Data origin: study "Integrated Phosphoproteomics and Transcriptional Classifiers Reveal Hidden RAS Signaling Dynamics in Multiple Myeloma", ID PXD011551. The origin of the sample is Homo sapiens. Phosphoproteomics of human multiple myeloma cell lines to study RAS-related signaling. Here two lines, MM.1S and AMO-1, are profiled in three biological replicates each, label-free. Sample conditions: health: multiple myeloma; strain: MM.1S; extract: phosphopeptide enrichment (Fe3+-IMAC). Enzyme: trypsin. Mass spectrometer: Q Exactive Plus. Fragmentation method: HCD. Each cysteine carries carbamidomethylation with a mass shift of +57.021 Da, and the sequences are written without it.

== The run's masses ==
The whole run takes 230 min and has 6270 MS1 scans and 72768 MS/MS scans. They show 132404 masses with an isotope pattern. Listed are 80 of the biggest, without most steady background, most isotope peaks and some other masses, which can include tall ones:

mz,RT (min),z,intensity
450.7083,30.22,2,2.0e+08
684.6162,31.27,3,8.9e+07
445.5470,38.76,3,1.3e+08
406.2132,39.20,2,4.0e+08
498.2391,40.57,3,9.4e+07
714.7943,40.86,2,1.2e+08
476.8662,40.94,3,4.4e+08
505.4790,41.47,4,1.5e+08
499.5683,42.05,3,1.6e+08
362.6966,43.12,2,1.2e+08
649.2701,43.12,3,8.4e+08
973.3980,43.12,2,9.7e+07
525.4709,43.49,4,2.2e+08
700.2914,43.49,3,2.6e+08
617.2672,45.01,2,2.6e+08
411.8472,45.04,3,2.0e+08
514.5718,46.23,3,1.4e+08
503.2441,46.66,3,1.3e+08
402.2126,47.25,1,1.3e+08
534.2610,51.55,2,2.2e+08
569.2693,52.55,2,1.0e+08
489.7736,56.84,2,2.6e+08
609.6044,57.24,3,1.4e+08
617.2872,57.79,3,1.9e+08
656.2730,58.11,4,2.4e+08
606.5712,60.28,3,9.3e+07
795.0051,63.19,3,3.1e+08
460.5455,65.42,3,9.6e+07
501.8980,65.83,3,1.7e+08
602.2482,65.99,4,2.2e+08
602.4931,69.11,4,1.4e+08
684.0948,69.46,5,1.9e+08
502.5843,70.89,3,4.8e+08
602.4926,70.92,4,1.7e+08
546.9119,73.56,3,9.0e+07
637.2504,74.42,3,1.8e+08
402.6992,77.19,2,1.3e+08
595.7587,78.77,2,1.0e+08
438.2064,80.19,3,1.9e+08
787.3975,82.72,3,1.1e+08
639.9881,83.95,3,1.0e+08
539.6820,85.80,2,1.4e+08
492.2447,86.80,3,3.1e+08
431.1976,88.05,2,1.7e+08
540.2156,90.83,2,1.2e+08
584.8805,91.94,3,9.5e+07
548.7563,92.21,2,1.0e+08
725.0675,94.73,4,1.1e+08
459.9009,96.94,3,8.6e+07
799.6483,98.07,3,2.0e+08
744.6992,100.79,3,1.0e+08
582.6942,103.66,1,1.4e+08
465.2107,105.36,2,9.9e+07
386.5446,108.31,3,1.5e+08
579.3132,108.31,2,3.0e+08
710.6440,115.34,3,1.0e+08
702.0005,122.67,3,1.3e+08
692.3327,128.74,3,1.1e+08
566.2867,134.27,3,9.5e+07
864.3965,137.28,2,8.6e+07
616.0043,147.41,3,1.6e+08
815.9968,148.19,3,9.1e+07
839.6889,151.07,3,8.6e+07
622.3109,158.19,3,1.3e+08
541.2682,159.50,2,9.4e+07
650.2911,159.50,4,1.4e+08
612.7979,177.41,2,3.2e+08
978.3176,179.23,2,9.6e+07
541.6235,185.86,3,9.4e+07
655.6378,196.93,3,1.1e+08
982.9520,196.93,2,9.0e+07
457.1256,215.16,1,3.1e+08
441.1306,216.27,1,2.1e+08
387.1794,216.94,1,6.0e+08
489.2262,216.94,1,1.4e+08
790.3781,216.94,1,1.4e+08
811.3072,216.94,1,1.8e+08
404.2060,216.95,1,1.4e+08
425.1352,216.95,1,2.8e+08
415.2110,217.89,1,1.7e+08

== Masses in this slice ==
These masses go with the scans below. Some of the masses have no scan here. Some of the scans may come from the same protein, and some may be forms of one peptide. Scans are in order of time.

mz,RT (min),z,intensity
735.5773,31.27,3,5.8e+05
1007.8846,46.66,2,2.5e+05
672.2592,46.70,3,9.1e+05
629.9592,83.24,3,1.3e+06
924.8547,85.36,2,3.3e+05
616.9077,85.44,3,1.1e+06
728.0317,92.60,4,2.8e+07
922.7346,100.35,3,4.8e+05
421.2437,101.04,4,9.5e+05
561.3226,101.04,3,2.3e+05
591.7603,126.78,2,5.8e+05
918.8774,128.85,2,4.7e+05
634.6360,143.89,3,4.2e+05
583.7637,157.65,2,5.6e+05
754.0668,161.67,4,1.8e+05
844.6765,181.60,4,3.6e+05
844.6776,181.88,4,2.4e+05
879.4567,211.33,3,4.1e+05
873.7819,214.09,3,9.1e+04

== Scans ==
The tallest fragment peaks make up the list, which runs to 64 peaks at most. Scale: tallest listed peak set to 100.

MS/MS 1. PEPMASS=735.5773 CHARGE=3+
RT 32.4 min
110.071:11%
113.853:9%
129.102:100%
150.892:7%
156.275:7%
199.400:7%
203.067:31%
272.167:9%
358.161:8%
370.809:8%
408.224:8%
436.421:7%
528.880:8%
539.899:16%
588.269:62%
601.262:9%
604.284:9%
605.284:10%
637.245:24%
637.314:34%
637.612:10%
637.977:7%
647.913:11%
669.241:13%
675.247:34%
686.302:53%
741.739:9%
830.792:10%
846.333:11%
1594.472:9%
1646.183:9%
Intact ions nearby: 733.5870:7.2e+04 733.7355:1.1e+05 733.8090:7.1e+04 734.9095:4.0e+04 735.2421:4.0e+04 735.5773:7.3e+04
First choice: no reliable match

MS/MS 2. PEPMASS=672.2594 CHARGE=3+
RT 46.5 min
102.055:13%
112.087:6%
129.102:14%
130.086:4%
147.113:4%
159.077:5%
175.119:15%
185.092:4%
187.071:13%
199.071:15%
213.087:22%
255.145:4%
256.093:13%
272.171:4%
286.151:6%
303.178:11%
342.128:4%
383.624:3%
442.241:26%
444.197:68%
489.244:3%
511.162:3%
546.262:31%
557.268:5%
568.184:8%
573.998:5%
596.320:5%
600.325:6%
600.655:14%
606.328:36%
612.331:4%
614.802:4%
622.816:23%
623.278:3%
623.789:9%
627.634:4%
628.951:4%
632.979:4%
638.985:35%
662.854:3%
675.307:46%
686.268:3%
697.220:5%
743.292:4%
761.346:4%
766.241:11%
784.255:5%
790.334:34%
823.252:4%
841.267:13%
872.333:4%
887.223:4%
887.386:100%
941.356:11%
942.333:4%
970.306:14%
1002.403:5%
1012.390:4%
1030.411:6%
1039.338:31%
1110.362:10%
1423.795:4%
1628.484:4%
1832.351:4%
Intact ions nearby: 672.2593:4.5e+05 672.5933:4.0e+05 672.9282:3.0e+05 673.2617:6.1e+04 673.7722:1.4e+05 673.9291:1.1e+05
First choice: RES[Phospho]DESGESAPDEGGEGAR [99%]
Peak annotations: {"175.119": "y1", "303.178": "y3", "489.244": "y5", "546.262": "y6", "675.307": "y7", "790.334": "y8", "887.386": "y9", "444.197": "y9^2", "286.151": "b2", "697.220": "b5", "784.255": "b6", "841.267": "b7", "686.268": "b6-H3PO4", "766.241": "b6-H2O", "383.624": "b6-H2O^2", "743.292": "b7-H3PO4", "872.333": "b8-H3PO4", "1039.338": "b9-H2O", "1030.411": "b10-H3PO4", "159.077": "internal SA", "185.092": "internal PD-CO", "187.071": "internal GE", "213.087": "internal PD", "342.128": "internal PDE", "102.055": "imm. E", "112.087": "imm. R-NH3"}

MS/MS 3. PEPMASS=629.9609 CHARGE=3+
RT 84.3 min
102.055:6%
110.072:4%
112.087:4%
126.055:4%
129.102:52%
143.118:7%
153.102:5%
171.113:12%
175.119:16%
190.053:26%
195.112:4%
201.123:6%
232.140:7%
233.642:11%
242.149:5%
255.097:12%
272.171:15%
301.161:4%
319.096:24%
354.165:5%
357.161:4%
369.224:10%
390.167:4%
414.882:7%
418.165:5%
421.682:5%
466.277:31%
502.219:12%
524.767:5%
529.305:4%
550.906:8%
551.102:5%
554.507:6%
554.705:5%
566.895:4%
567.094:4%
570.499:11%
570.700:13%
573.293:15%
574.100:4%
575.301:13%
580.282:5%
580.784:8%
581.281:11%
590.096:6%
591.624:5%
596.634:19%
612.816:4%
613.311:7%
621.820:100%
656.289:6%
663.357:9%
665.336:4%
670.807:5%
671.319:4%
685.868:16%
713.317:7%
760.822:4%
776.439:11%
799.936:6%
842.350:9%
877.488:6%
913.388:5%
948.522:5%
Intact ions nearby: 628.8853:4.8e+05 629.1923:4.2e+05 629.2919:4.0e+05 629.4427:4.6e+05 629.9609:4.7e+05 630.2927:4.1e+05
First choice: ARGGCPGGEATLS[Phospho]QPPPR [90%]
Peak annotations: {"175.119": "y1", "272.171": "y2", "369.224": "y3", "466.277": "y4", "233.642": "y4^2", "502.219": "b5", "656.289": "b7", "713.317": "b8", "357.161": "b8^2", "842.350": "b9", "421.682": "b9^2", "913.388": "b10", "663.357": "y6-H3PO4", "776.439": "y7-H3PO4", "877.488": "y8-H3PO4", "948.522": "y9-H3PO4", "102.055": "imm. E", "112.087": "imm. R-NH3"}

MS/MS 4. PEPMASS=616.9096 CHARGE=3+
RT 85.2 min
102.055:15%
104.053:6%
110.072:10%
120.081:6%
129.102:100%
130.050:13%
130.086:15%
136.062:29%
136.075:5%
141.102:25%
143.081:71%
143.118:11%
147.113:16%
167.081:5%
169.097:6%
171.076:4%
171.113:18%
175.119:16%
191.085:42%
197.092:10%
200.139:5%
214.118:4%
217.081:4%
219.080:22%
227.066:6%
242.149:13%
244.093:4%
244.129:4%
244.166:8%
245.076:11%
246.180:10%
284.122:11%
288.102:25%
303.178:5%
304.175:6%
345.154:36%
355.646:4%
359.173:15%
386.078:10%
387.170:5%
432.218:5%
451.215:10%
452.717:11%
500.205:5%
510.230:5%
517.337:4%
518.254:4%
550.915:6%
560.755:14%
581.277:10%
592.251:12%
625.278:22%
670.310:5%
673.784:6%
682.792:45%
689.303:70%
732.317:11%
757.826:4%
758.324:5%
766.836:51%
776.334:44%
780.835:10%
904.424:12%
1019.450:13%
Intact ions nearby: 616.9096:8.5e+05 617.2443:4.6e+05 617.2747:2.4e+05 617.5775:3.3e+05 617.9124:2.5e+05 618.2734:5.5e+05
First choice: SMS[Phospho]VDETDKSPCEAGR [99%]
Peak annotations: {"175.119": "y1", "303.178": "y3", "432.218": "y4", "592.251": "y5", "689.303": "y6", "345.154": "y6^2", "776.334": "y7", "904.424": "y8", "452.717": "y8^2", "1019.450": "y9", "510.230": "y9^2", "560.755": "y10^2", "625.278": "y11^2", "682.792": "y12^2", "732.317": "y13^2", "219.080": "b2", "386.078": "b3", "758.324": "y7-H2O", "673.784": "y12-H2O^2", "766.836": "y14-H3PO4^2", "288.102": "b3-H3PO4", "387.170": "b4-H3PO4", "191.085": "a2", "217.081": "internal TD", "227.066": "internal DE-H2O", "244.129": "internal DK", "245.076": "internal DE", "102.055": "imm. E", "104.053": "imm. M"}

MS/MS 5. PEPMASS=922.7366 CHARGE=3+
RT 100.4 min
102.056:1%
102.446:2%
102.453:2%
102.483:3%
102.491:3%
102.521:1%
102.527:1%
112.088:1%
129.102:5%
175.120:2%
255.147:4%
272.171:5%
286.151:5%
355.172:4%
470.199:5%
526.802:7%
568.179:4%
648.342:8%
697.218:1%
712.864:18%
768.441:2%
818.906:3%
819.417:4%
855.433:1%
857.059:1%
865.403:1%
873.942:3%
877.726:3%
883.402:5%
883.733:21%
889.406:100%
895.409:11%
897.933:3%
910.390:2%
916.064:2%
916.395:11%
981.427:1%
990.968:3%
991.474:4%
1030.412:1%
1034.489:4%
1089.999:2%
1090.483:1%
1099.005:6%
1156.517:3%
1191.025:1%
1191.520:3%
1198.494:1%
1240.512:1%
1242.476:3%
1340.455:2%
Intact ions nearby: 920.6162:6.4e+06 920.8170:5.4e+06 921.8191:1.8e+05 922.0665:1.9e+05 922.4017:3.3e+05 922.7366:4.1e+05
First choice: RES[Phospho]DESGESAPDEGGEGARAPQSIPR with an M+2 precursor [99%]
Peak annotations: {"175.120": "y1", "272.171": "y2", "768.441": "y7", "526.802": "y10^2", "648.342": "y13^2", "712.864": "y14^2", "818.906": "y16^2", "897.933": "y18^2", "990.968": "y20^2", "1034.489": "y21^2", "1099.005": "y22^2", "1156.517": "y23^2", "286.151": "b2", "568.179": "b4", "697.218": "b5", "1340.455": "b12", "255.147": "y2-NH3", "1089.999": "y22-H2O^2", "1090.483": "y22-NH3^2", "1191.025": "y24-H3PO4^2", "355.172": "b3-H3PO4", "470.199": "b4-H3PO4", "1030.412": "b10-H3PO4", "1242.476": "b12-H3PO4", "889.406": "p-H3PO4^3", "916.064": "p-H2O^3", "916.395": "p-NH3^3", "102.056": "imm. E", "112.088": "imm. R-NH3", "991.474": "y20^2 iso1", "1191.520": "y24-H3PO4^2 iso1"}

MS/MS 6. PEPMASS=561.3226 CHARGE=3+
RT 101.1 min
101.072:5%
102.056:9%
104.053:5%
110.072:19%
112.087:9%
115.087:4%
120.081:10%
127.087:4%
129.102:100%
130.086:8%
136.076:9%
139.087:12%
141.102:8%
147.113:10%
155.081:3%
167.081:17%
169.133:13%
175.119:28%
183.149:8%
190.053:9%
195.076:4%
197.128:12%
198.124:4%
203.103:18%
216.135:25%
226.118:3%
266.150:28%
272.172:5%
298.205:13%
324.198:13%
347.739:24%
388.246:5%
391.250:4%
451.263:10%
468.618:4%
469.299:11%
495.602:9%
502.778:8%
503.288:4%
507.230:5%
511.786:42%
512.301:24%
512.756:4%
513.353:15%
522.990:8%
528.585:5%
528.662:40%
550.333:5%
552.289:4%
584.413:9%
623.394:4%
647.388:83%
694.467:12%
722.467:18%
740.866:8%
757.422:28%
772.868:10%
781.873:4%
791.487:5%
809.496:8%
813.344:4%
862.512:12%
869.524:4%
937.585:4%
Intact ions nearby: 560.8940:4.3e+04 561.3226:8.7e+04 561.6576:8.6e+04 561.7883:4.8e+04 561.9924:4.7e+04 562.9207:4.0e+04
First choice: GRKVS[Phospho]IVSKPVLYR [99%]
Peak annotations: {"175.119": "y1", "451.263": "y3", "550.333": "y4", "647.388": "y5", "324.198": "y5^2", "388.246": "y6^2", "862.512": "y7", "623.394": "b6-H3PO4", "722.467": "b7-H3PO4", "809.496": "b8-H3PO4", "937.585": "b9-H3PO4", "469.299": "b9-H3PO4^2", "528.662": "p-H3PO4^3", "112.087": "imm. R-NH3", "136.076": "imm. Y"}

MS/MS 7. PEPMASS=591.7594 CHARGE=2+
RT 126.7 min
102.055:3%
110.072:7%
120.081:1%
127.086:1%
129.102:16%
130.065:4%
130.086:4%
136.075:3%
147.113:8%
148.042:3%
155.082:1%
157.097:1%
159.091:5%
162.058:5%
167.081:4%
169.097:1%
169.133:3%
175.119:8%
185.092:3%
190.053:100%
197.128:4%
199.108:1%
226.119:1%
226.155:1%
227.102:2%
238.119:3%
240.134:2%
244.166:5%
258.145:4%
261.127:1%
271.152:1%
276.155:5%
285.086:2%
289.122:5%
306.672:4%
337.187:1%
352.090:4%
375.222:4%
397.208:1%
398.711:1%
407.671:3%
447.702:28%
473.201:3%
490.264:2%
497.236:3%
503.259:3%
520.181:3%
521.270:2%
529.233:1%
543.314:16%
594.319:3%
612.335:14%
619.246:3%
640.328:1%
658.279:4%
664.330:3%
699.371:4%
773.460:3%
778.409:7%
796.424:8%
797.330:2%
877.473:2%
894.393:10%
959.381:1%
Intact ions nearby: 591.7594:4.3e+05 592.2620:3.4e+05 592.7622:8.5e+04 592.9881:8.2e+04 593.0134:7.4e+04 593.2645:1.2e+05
First choice: [Acetyl]-M[Oxidation]VPSS[Phospho]PAVEK [98%]
Peak annotations: {"147.113": "y1", "276.155": "y2", "375.222": "y3", "543.314": "y5", "894.393": "y8", "447.702": "y8^2", "497.236": "y9^2", "190.053": "b1", "289.122": "b2", "473.201": "b4", "129.102": "y1-H2O", "130.086": "y1-NH3", "258.145": "y2-H2O", "612.335": "y6-H3PO4", "306.672": "y6-H3PO4^2", "699.371": "y7-H3PO4", "796.424": "y8-H3PO4", "398.711": "y8-H3PO4^2", "162.058": "a1", "261.127": "a2", "157.097": "internal PS-CO", "167.081": "internal PS-H2O", "169.097": "internal PA", "169.133": "internal VP-CO", "185.092": "internal PS", "197.128": "internal VP", "352.090": "internal PSS[Phospho]", "397.208": "internal PAVE", "520.181": "internal PSS[Phospho]PA", "619.246": "internal PSS[Phospho]PAV", "102.055": "imm. E"}

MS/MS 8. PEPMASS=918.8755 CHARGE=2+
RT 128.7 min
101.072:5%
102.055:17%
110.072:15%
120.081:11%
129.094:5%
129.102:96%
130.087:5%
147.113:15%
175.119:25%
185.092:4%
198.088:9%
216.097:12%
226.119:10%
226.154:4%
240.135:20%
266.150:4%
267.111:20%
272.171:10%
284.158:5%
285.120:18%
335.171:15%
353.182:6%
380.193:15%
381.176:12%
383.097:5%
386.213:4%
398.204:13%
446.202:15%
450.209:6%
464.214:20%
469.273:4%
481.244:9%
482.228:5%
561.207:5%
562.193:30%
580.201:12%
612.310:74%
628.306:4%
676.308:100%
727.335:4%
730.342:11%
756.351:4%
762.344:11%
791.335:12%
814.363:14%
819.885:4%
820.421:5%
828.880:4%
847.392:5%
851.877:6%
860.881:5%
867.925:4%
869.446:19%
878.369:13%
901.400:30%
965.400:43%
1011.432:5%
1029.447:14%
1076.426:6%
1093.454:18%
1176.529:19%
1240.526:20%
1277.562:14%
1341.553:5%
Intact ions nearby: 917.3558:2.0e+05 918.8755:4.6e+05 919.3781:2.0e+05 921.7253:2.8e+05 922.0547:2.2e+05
First choice: QSS[Phospho]LTFQSSDPEQM[Oxidation]R [95%]
Peak annotations: {"175.119": "y1", "450.209": "y3", "676.308": "y5", "791.335": "y6", "878.369": "y7", "965.400": "y8", "1093.454": "y9", "1240.526": "y10", "216.097": "b2", "383.097": "b3", "386.213": "y3-CH4SO", "612.310": "y5-CH4SO", "727.335": "y6-CH4SO", "901.400": "y8-CH4SO", "1076.426": "y9-NH3", "1176.529": "y10-CH4SO", "762.344": "y13-H3PO4^2", "198.088": "b2-H2O", "285.120": "b3-H3PO4", "398.204": "b4-H3PO4", "580.201": "b5-NH3", "101.072": "a1", "464.214": "internal TFQS", "102.055": "imm. E", "120.081": "imm. F"}

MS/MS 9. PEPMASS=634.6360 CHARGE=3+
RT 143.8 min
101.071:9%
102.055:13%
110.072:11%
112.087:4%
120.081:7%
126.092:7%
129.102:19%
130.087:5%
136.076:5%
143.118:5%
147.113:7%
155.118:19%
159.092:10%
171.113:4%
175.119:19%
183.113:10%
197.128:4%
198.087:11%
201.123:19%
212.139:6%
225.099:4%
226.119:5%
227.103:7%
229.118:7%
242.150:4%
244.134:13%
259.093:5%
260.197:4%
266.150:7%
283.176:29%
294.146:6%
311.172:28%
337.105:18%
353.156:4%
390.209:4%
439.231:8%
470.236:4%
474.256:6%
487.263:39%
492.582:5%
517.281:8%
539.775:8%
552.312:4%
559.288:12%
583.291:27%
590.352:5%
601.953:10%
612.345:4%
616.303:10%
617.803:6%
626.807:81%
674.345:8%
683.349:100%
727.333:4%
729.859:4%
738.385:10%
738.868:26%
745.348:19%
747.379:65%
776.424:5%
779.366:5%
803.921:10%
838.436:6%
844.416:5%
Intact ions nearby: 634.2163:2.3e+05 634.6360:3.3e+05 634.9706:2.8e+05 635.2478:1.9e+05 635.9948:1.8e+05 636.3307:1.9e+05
First choice: AGS[Phospho]LQLSSMSAGNSSLRR [99%]
Peak annotations: {"175.119": "y1", "474.256": "y9^2", "539.775": "y10^2", "583.291": "y11^2", "626.807": "y12^2", "683.349": "y13^2", "747.379": "y14^2", "803.921": "y15^2", "617.803": "y12-H2O^2", "674.345": "y13-H2O^2", "738.868": "y14-NH3^2", "838.436": "y16-H3PO4^2", "198.087": "b3-H3PO4", "311.172": "b4-H3PO4", "439.231": "b5-H3PO4", "552.312": "b6-H3PO4", "101.071": "a2", "183.113": "internal LS-H2O", "201.123": "internal LS", "242.150": "internal LQ", "112.087": "imm. R-NH3"}

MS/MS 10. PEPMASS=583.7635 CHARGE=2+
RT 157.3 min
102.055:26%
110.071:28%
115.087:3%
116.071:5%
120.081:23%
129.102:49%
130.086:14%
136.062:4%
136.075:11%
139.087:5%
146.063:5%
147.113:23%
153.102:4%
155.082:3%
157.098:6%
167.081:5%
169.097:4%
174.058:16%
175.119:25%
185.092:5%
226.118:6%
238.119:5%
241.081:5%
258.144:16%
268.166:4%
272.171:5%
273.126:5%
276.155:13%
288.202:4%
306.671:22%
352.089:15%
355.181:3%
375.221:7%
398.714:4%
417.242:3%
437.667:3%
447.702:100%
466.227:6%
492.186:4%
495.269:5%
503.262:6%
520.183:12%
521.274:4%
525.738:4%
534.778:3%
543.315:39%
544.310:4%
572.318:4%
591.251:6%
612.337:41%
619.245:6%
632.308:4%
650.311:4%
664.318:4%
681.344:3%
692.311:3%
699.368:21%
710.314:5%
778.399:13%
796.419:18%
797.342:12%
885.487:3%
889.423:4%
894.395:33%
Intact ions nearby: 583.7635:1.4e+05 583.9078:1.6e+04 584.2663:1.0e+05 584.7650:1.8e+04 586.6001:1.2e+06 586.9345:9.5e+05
Relative to scan 7, this peptide measures about 15.99 Da lighter. The peaks in common include scan 7's y1, y2, y3, y5, y8 and y8^2. Moved by the same mass: that scan's b1 to 174.058, b2 to 273.126.
First choice: [Acetyl]-MVPSS[Phospho]PAVEK [99%]
Peak annotations: {"147.113": "y1", "276.155": "y2", "375.221": "y3", "543.315": "y5", "710.314": "y6", "797.342": "y7", "894.395": "y8", "447.702": "y8^2", "174.058": "b1", "273.126": "b2", "129.102": "y1-H2O", "130.086": "y1-NH3", "258.144": "y2-H2O", "612.337": "y6-H3PO4", "306.671": "y6-H3PO4^2", "699.368": "y7-H3PO4", "796.419": "y8-H3PO4", "398.714": "y8-H3PO4^2", "146.063": "a1", "534.778": "p-H3PO4^2", "157.098": "internal PS-CO", "167.081": "internal PS-H2O", "169.097": "internal PA", "185.092": "internal PS", "268.166": "internal PAV", "352.089": "internal PSS[Phospho]", "520.183": "internal PSS[Phospho]PA", "619.245": "internal PSS[Phospho]PAV", "102.055": "imm. E"}

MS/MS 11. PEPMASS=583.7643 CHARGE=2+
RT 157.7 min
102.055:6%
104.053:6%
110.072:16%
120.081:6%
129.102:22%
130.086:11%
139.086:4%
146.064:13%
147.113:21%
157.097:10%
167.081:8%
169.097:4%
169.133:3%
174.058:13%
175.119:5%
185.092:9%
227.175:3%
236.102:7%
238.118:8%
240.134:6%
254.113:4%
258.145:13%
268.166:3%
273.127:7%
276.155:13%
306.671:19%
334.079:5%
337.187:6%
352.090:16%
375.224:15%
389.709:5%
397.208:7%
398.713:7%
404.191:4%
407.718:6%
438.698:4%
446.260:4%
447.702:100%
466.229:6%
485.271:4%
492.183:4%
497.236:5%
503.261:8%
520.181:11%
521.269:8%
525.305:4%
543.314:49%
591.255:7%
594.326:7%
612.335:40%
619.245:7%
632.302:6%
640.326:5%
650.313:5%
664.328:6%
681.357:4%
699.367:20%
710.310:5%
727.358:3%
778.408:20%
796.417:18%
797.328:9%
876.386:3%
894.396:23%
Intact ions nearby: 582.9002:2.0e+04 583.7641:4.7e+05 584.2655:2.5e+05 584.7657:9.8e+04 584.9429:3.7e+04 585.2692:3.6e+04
Same precursor as scan 10 and at about the same time. Recurring here: scan 10's b2, y1, y2, y3, y5, y6, y8 and y8^2.
First choice: [Acetyl]-MVPSS[Phospho]PAVEK [99%]
Peak annotations: {"147.113": "y1", "276.155": "y2", "375.224": "y3", "446.260": "y4", "543.314": "y5", "710.310": "y6", "894.396": "y8", "447.702": "y8^2", "497.236": "y9^2", "174.058": "b1", "273.127": "b2", "129.102": "y1-H2O", "130.086": "y1-NH3", "258.145": "y2-H2O", "525.305": "y5-H2O", "612.335": "y6-H3PO4", "306.671": "y6-H3PO4^2", "699.367": "y7-H3PO4", "796.417": "y8-H3PO4", "876.386": "y8-H2O", "398.713": "y8-H3PO4^2", "438.698": "y8-H2O^2", "146.064": "a1", "157.097": "internal PS-CO", "167.081": "internal PS-H2O", "169.097": "internal PA", "185.092": "internal PS", "268.166": "internal PAV", "334.079": "internal PSS[Phospho]-H2O", "352.090": "internal PSS[Phospho]", "397.208": "internal PAVE", "520.181": "internal PSS[Phospho]PA", "619.245": "internal PSS[Phospho]PAV", "102.055": "imm. E", "104.053": "imm. M"}

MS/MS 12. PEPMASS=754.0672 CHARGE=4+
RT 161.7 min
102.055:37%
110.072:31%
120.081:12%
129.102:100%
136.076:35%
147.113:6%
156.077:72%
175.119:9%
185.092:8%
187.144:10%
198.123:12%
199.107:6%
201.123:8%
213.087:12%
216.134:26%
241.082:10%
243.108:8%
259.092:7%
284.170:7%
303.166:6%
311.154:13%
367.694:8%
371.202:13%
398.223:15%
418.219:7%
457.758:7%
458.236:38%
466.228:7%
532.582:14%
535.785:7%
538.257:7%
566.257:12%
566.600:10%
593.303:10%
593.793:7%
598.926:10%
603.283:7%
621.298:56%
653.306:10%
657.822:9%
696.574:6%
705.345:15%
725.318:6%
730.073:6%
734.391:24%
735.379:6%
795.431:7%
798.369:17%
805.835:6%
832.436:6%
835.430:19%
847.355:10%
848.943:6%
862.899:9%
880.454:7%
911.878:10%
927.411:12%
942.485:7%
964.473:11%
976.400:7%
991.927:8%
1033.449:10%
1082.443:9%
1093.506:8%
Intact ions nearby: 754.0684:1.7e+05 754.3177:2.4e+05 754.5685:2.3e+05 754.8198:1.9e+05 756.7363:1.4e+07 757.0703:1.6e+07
First choice: KSLLSHEFQDET[Phospho]DT[Phospho]EEETLYSSKH [99%]
Peak annotations: {"156.077": "y1", "284.170": "y2", "371.202": "y3", "458.236": "y4", "621.298": "y5", "311.154": "y5^2", "734.391": "y6", "367.694": "y6^2", "835.430": "y7", "418.219": "y7^2", "964.473": "y8", "1093.506": "y9", "216.134": "b2", "795.431": "b7", "398.223": "b7^2", "535.785": "b9^2", "593.303": "b10^2", "657.822": "b11^2", "805.835": "b13^2", "603.283": "y5-H2O", "538.257": "y9-H2O^2", "653.306": "y11-H3PO4^2", "198.123": "b2-H2O", "199.107": "b2-NH3", "847.355": "b14-H3PO4^2", "911.878": "b15-H3PO4^2", "976.400": "b16-H3PO4^2", "201.123": "internal SL", "241.082": "internal EE-H2O", "259.092": "internal EE", "303.166": "internal SSK", "466.228": "internal YSSK", "102.055": "imm. E", "110.072": "imm. H", "120.081": "imm. F", "136.076": "imm. Y"}

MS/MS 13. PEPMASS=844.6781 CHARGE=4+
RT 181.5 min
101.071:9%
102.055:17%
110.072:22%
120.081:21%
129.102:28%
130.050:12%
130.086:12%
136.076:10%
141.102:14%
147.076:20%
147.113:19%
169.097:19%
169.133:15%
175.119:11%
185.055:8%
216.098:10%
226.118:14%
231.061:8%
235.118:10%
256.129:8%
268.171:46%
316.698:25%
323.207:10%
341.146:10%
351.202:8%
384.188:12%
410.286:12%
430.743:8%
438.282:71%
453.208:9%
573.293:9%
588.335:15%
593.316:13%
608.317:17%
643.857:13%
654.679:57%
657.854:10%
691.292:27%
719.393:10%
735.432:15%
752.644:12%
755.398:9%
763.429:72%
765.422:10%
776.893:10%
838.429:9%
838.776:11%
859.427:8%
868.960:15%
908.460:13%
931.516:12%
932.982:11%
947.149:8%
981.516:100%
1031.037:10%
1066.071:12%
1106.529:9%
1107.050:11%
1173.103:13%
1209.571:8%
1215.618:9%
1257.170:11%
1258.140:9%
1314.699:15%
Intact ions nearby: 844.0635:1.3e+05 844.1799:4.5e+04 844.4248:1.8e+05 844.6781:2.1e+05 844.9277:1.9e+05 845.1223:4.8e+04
First choice: RAPLPPMPASQS[Phospho]VPQDLAHIQERPASCIVK with an M+2 precursor [55%]; alternatively RAPLPPMPAS[Phospho]QSVPQDLAHIQERPASCIVK with an M+2 precursor [35%]
Peak annotations for the leading candidate: {"147.113": "y1", "868.960": "y15^2", "932.982": "y16^2", "981.516": "y17^2", "654.679": "y17^3", "438.282": "b4", "268.171": "b5^2", "316.698": "b6^2", "763.429": "b7", "430.743": "b8^2", "931.516": "b9", "129.102": "y1-H2O", "130.086": "y1-NH3", "1173.103": "y21-H3PO4^2", "1215.618": "b12-H3PO4", "608.317": "b12-H3PO4^2", "1314.699": "b13-H3PO4", "657.854": "b13-H3PO4^2", "410.286": "a4", "735.432": "a7", "141.102": "internal AP-CO", "169.097": "internal AP", "216.098": "internal SQ", "226.118": "internal PQ", "256.129": "internal PAS", "341.146": "internal PQD", "384.188": "internal PASQ", "101.071": "imm. Q", "102.055": "imm. E", "110.072": "imm. H"}

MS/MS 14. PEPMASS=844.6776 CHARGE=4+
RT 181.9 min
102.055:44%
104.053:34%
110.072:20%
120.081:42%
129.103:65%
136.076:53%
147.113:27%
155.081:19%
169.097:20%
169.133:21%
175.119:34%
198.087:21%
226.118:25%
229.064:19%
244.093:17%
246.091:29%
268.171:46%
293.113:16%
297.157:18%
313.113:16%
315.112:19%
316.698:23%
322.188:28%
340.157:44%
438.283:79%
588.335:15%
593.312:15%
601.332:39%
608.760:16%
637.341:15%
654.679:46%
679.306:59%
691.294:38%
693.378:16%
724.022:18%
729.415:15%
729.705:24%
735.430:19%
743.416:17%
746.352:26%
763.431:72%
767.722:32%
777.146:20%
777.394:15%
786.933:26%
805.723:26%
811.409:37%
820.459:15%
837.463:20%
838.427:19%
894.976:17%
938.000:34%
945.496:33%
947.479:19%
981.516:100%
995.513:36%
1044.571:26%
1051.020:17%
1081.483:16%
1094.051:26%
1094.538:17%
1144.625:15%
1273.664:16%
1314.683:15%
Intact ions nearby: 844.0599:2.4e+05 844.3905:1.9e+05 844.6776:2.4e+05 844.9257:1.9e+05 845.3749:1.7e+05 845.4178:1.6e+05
First choice: RAPLPPMPAS[Phospho]QSVPQDLAHIQERPASCIVK with an M+2 precursor [40%]; alternatively RAPLPPMPASQS[Phospho]VPQDLAHIQERPASCIVK with an M+2 precursor [10%]; alternatively RAPLPPMPAS[Phospho]Q[Deamidated]SVPQDLAHIQERPASCIVK with an M+1 precursor [5%]; alternatively other [45%]
Peak annotations for the leading candidate: {"147.113": "y1", "981.516": "y17^2", "654.679": "y17^3", "438.283": "b4", "268.171": "b5^2", "316.698": "b6^2", "763.431": "b7", "1094.051": "b20^2", "729.705": "b20^3", "129.103": "y1-H2O", "1081.483": "b10-NH3", "735.430": "a7", "322.188": "internal LAH", "102.055": "imm. E", "104.053": "imm. M", "110.072": "imm. H"}

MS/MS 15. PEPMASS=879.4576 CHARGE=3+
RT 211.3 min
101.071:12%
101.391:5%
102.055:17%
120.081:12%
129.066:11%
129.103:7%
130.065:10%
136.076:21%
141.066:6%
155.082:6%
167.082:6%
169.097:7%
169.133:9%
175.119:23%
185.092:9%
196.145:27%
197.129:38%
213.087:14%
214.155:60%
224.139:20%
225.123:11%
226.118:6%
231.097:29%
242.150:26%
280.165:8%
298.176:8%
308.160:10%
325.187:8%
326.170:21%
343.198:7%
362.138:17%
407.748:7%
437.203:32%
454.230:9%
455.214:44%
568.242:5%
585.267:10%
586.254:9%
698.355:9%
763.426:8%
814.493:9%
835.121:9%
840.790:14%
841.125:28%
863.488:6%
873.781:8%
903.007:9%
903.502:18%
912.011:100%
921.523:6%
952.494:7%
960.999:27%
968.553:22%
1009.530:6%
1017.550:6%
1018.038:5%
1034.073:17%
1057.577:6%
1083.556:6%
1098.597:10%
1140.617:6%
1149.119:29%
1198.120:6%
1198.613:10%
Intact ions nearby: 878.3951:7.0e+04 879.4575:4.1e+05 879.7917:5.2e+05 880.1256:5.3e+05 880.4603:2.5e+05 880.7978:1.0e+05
First choice: QLTEMLPSILNQLGADS[Phospho]LTSLRR [40%]; alternatively QLTEMLPSILNQLGADSLTS[Phospho]LRR [35%]; alternatively QLTEMLPSILNQLGADSLT[Phospho]SLRR [15%]
Peak annotations for the leading candidate: {"175.119": "y1", "960.999": "y17^2", "1017.550": "y18^2", "242.150": "b2", "343.198": "b3", "814.493": "y7-H3PO4", "407.748": "y7-H3PO4^2", "1057.577": "y10-H3PO4", "763.426": "y14-H3PO4^2", "863.488": "y16-H3PO4^2", "912.011": "y17-H3PO4^2", "952.494": "y17-NH3^2", "968.553": "y18-H3PO4^2", "1034.073": "y19-H3PO4^2", "1098.597": "y20-H3PO4^2", "1149.119": "y21-H3PO4^2", "224.139": "b2-H2O", "225.123": "b2-NH3", "325.187": "b3-H2O", "326.170": "b3-NH3", "454.230": "b4-H2O", "455.214": "b4-NH3", "585.267": "b5-H2O", "586.254": "b5-NH3", "698.355": "b6-H2O", "101.071": "a1", "214.155": "a2", "873.781": "p-NH3^3", "129.066": "internal GA", "167.082": "internal PS-H2O", "185.092": "internal PS", "213.087": "internal TE-H2O", "231.097": "internal TE", "280.165": "internal LPS-H2O", "298.176": "internal LPS", "362.138": "internal TEM", "102.055": "imm. E"}

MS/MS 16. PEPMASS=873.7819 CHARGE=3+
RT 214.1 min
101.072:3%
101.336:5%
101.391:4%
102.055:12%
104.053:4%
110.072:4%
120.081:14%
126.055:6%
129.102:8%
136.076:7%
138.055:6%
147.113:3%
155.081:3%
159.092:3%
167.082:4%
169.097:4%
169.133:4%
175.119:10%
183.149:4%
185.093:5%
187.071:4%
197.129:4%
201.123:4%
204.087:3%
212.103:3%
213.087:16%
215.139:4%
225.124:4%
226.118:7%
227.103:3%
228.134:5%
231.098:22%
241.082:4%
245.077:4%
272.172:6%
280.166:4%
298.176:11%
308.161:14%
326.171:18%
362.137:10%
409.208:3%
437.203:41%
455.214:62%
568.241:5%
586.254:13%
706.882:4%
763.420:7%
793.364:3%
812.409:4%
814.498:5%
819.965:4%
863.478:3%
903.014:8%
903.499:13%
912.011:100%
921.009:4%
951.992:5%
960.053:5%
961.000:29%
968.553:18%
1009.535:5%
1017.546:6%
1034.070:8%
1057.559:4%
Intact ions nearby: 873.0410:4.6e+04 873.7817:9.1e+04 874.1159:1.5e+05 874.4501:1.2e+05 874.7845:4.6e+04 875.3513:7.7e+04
First choice: [Gln->pyro-Glu]-QLTEMLPSILNQLGADSLTS[Phospho]LRR [45%]; alternatively [Gln->pyro-Glu]-QLTEMLPSILNQLGADS[Phospho]LTSLRR [30%]; alternatively [Gln->pyro-Glu]-QLTEMLPSILNQLGADSLT[Phospho]SLRR [20%]
Peak annotations for the leading candidate: {"175.119": "y1", "812.409": "y14^2", "961.000": "y17^2", "1017.546": "y18^2", "225.124": "b2", "326.171": "b3", "455.214": "b4", "586.254": "b5", "814.498": "y7-H3PO4", "706.882": "y13-H3PO4^2", "763.420": "y14-H3PO4^2", "819.965": "y15-H3PO4^2", "863.478": "y16-H3PO4^2", "912.011": "y17-H3PO4^2", "951.992": "y17-H2O^2", "968.553": "y18-H3PO4^2", "1034.070": "y19-H3PO4^2", "308.161": "b3-H2O", "437.203": "b4-H2O", "568.241": "b5-H2O", "197.129": "a2", "298.176": "a3", "167.082": "internal PS-H2O", "185.093": "internal PS", "187.071": "internal AD", "201.123": "internal SI", "213.087": "internal TE-H2O", "215.139": "internal LT", "228.134": "internal LN", "231.098": "internal TE", "362.137": "internal TEM", "101.072": "imm. Q", "102.055": "imm. E", "104.053": "imm. M"}

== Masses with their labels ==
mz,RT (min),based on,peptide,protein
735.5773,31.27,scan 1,unassigned,-
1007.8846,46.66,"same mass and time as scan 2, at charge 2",RES[Phospho]DESGESAPDEGGEGAR,ATG9A
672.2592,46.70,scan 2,RES[Phospho]DESGESAPDEGGEGAR,ATG9A
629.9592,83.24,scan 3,ARGGCPGGEATLS[Phospho]QPPPR,BTF3
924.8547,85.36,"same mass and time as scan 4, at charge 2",SMS[Phospho]VDETDKSPCEAGR,COBLL1
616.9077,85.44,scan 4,SMS[Phospho]VDETDKSPCEAGR,COBLL1
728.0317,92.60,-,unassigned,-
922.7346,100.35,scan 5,RES[Phospho]DESGESAPDEGGEGARAPQSIPR with an M+2 precursor,ATG9A
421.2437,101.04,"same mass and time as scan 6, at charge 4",GRKVS[Phospho]IVSKPVLYR,ARHGAP35
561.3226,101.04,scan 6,GRKVS[Phospho]IVSKPVLYR,ARHGAP35
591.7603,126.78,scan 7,[Acetyl]-M[Oxidation]VPSS[Phospho]PAVEK,SLC19A1
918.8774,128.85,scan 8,QSS[Phospho]LTFQSSDPEQM[Oxidation]R,COBLL1
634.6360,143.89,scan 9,AGS[Phospho]LQLSSMSAGNSSLRR,COBLL1
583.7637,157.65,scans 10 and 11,[Acetyl]-MVPSS[Phospho]PAVEK,SLC19A1
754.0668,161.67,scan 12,KSLLSHEFQDET[Phospho]DT[Phospho]EEETLYSSKH,CPD
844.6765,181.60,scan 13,RAPLPPMPASQS[Phospho]VPQDLAHIQERPASCIVK with an M+2 precursor (site uncertain),COBLL1
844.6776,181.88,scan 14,RAPLPPMPAS[Phospho]QSVPQDLAHIQERPASCIVK with an M+2 precursor (only a guess),"COBLL1, if the peptide is right"
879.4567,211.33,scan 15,QLTEMLPSILNQLGADS[Phospho]LTSLRR (site uncertain),BTF3
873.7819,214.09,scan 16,[Gln->pyro-Glu]-QLTEMLPSILNQLGADSLTS[Phospho]LRR (site uncertain),BTF3

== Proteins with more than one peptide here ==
- Scans 2 and 5: 2 peptides of Autophagy-related protein 9A (ATG9A, Q7Z3C6). These scans cover residues 733-758 of its 839 residues.
- Scans 3, 15 and 16: 2 peptides of Transcription factor BTF3 (BTF3, P20290). These scans cover residues 18-35 and 142-164 of its 206 residues.
- Scans 4, 8, 9 and 13: 4 peptides of Cordon-bleu protein-like 1 (COBLL1, Q53SF7). These scans cover residues 294-339, 342-359 and 1068-1082 of its 1128 residues. Scan 14 may belong here too.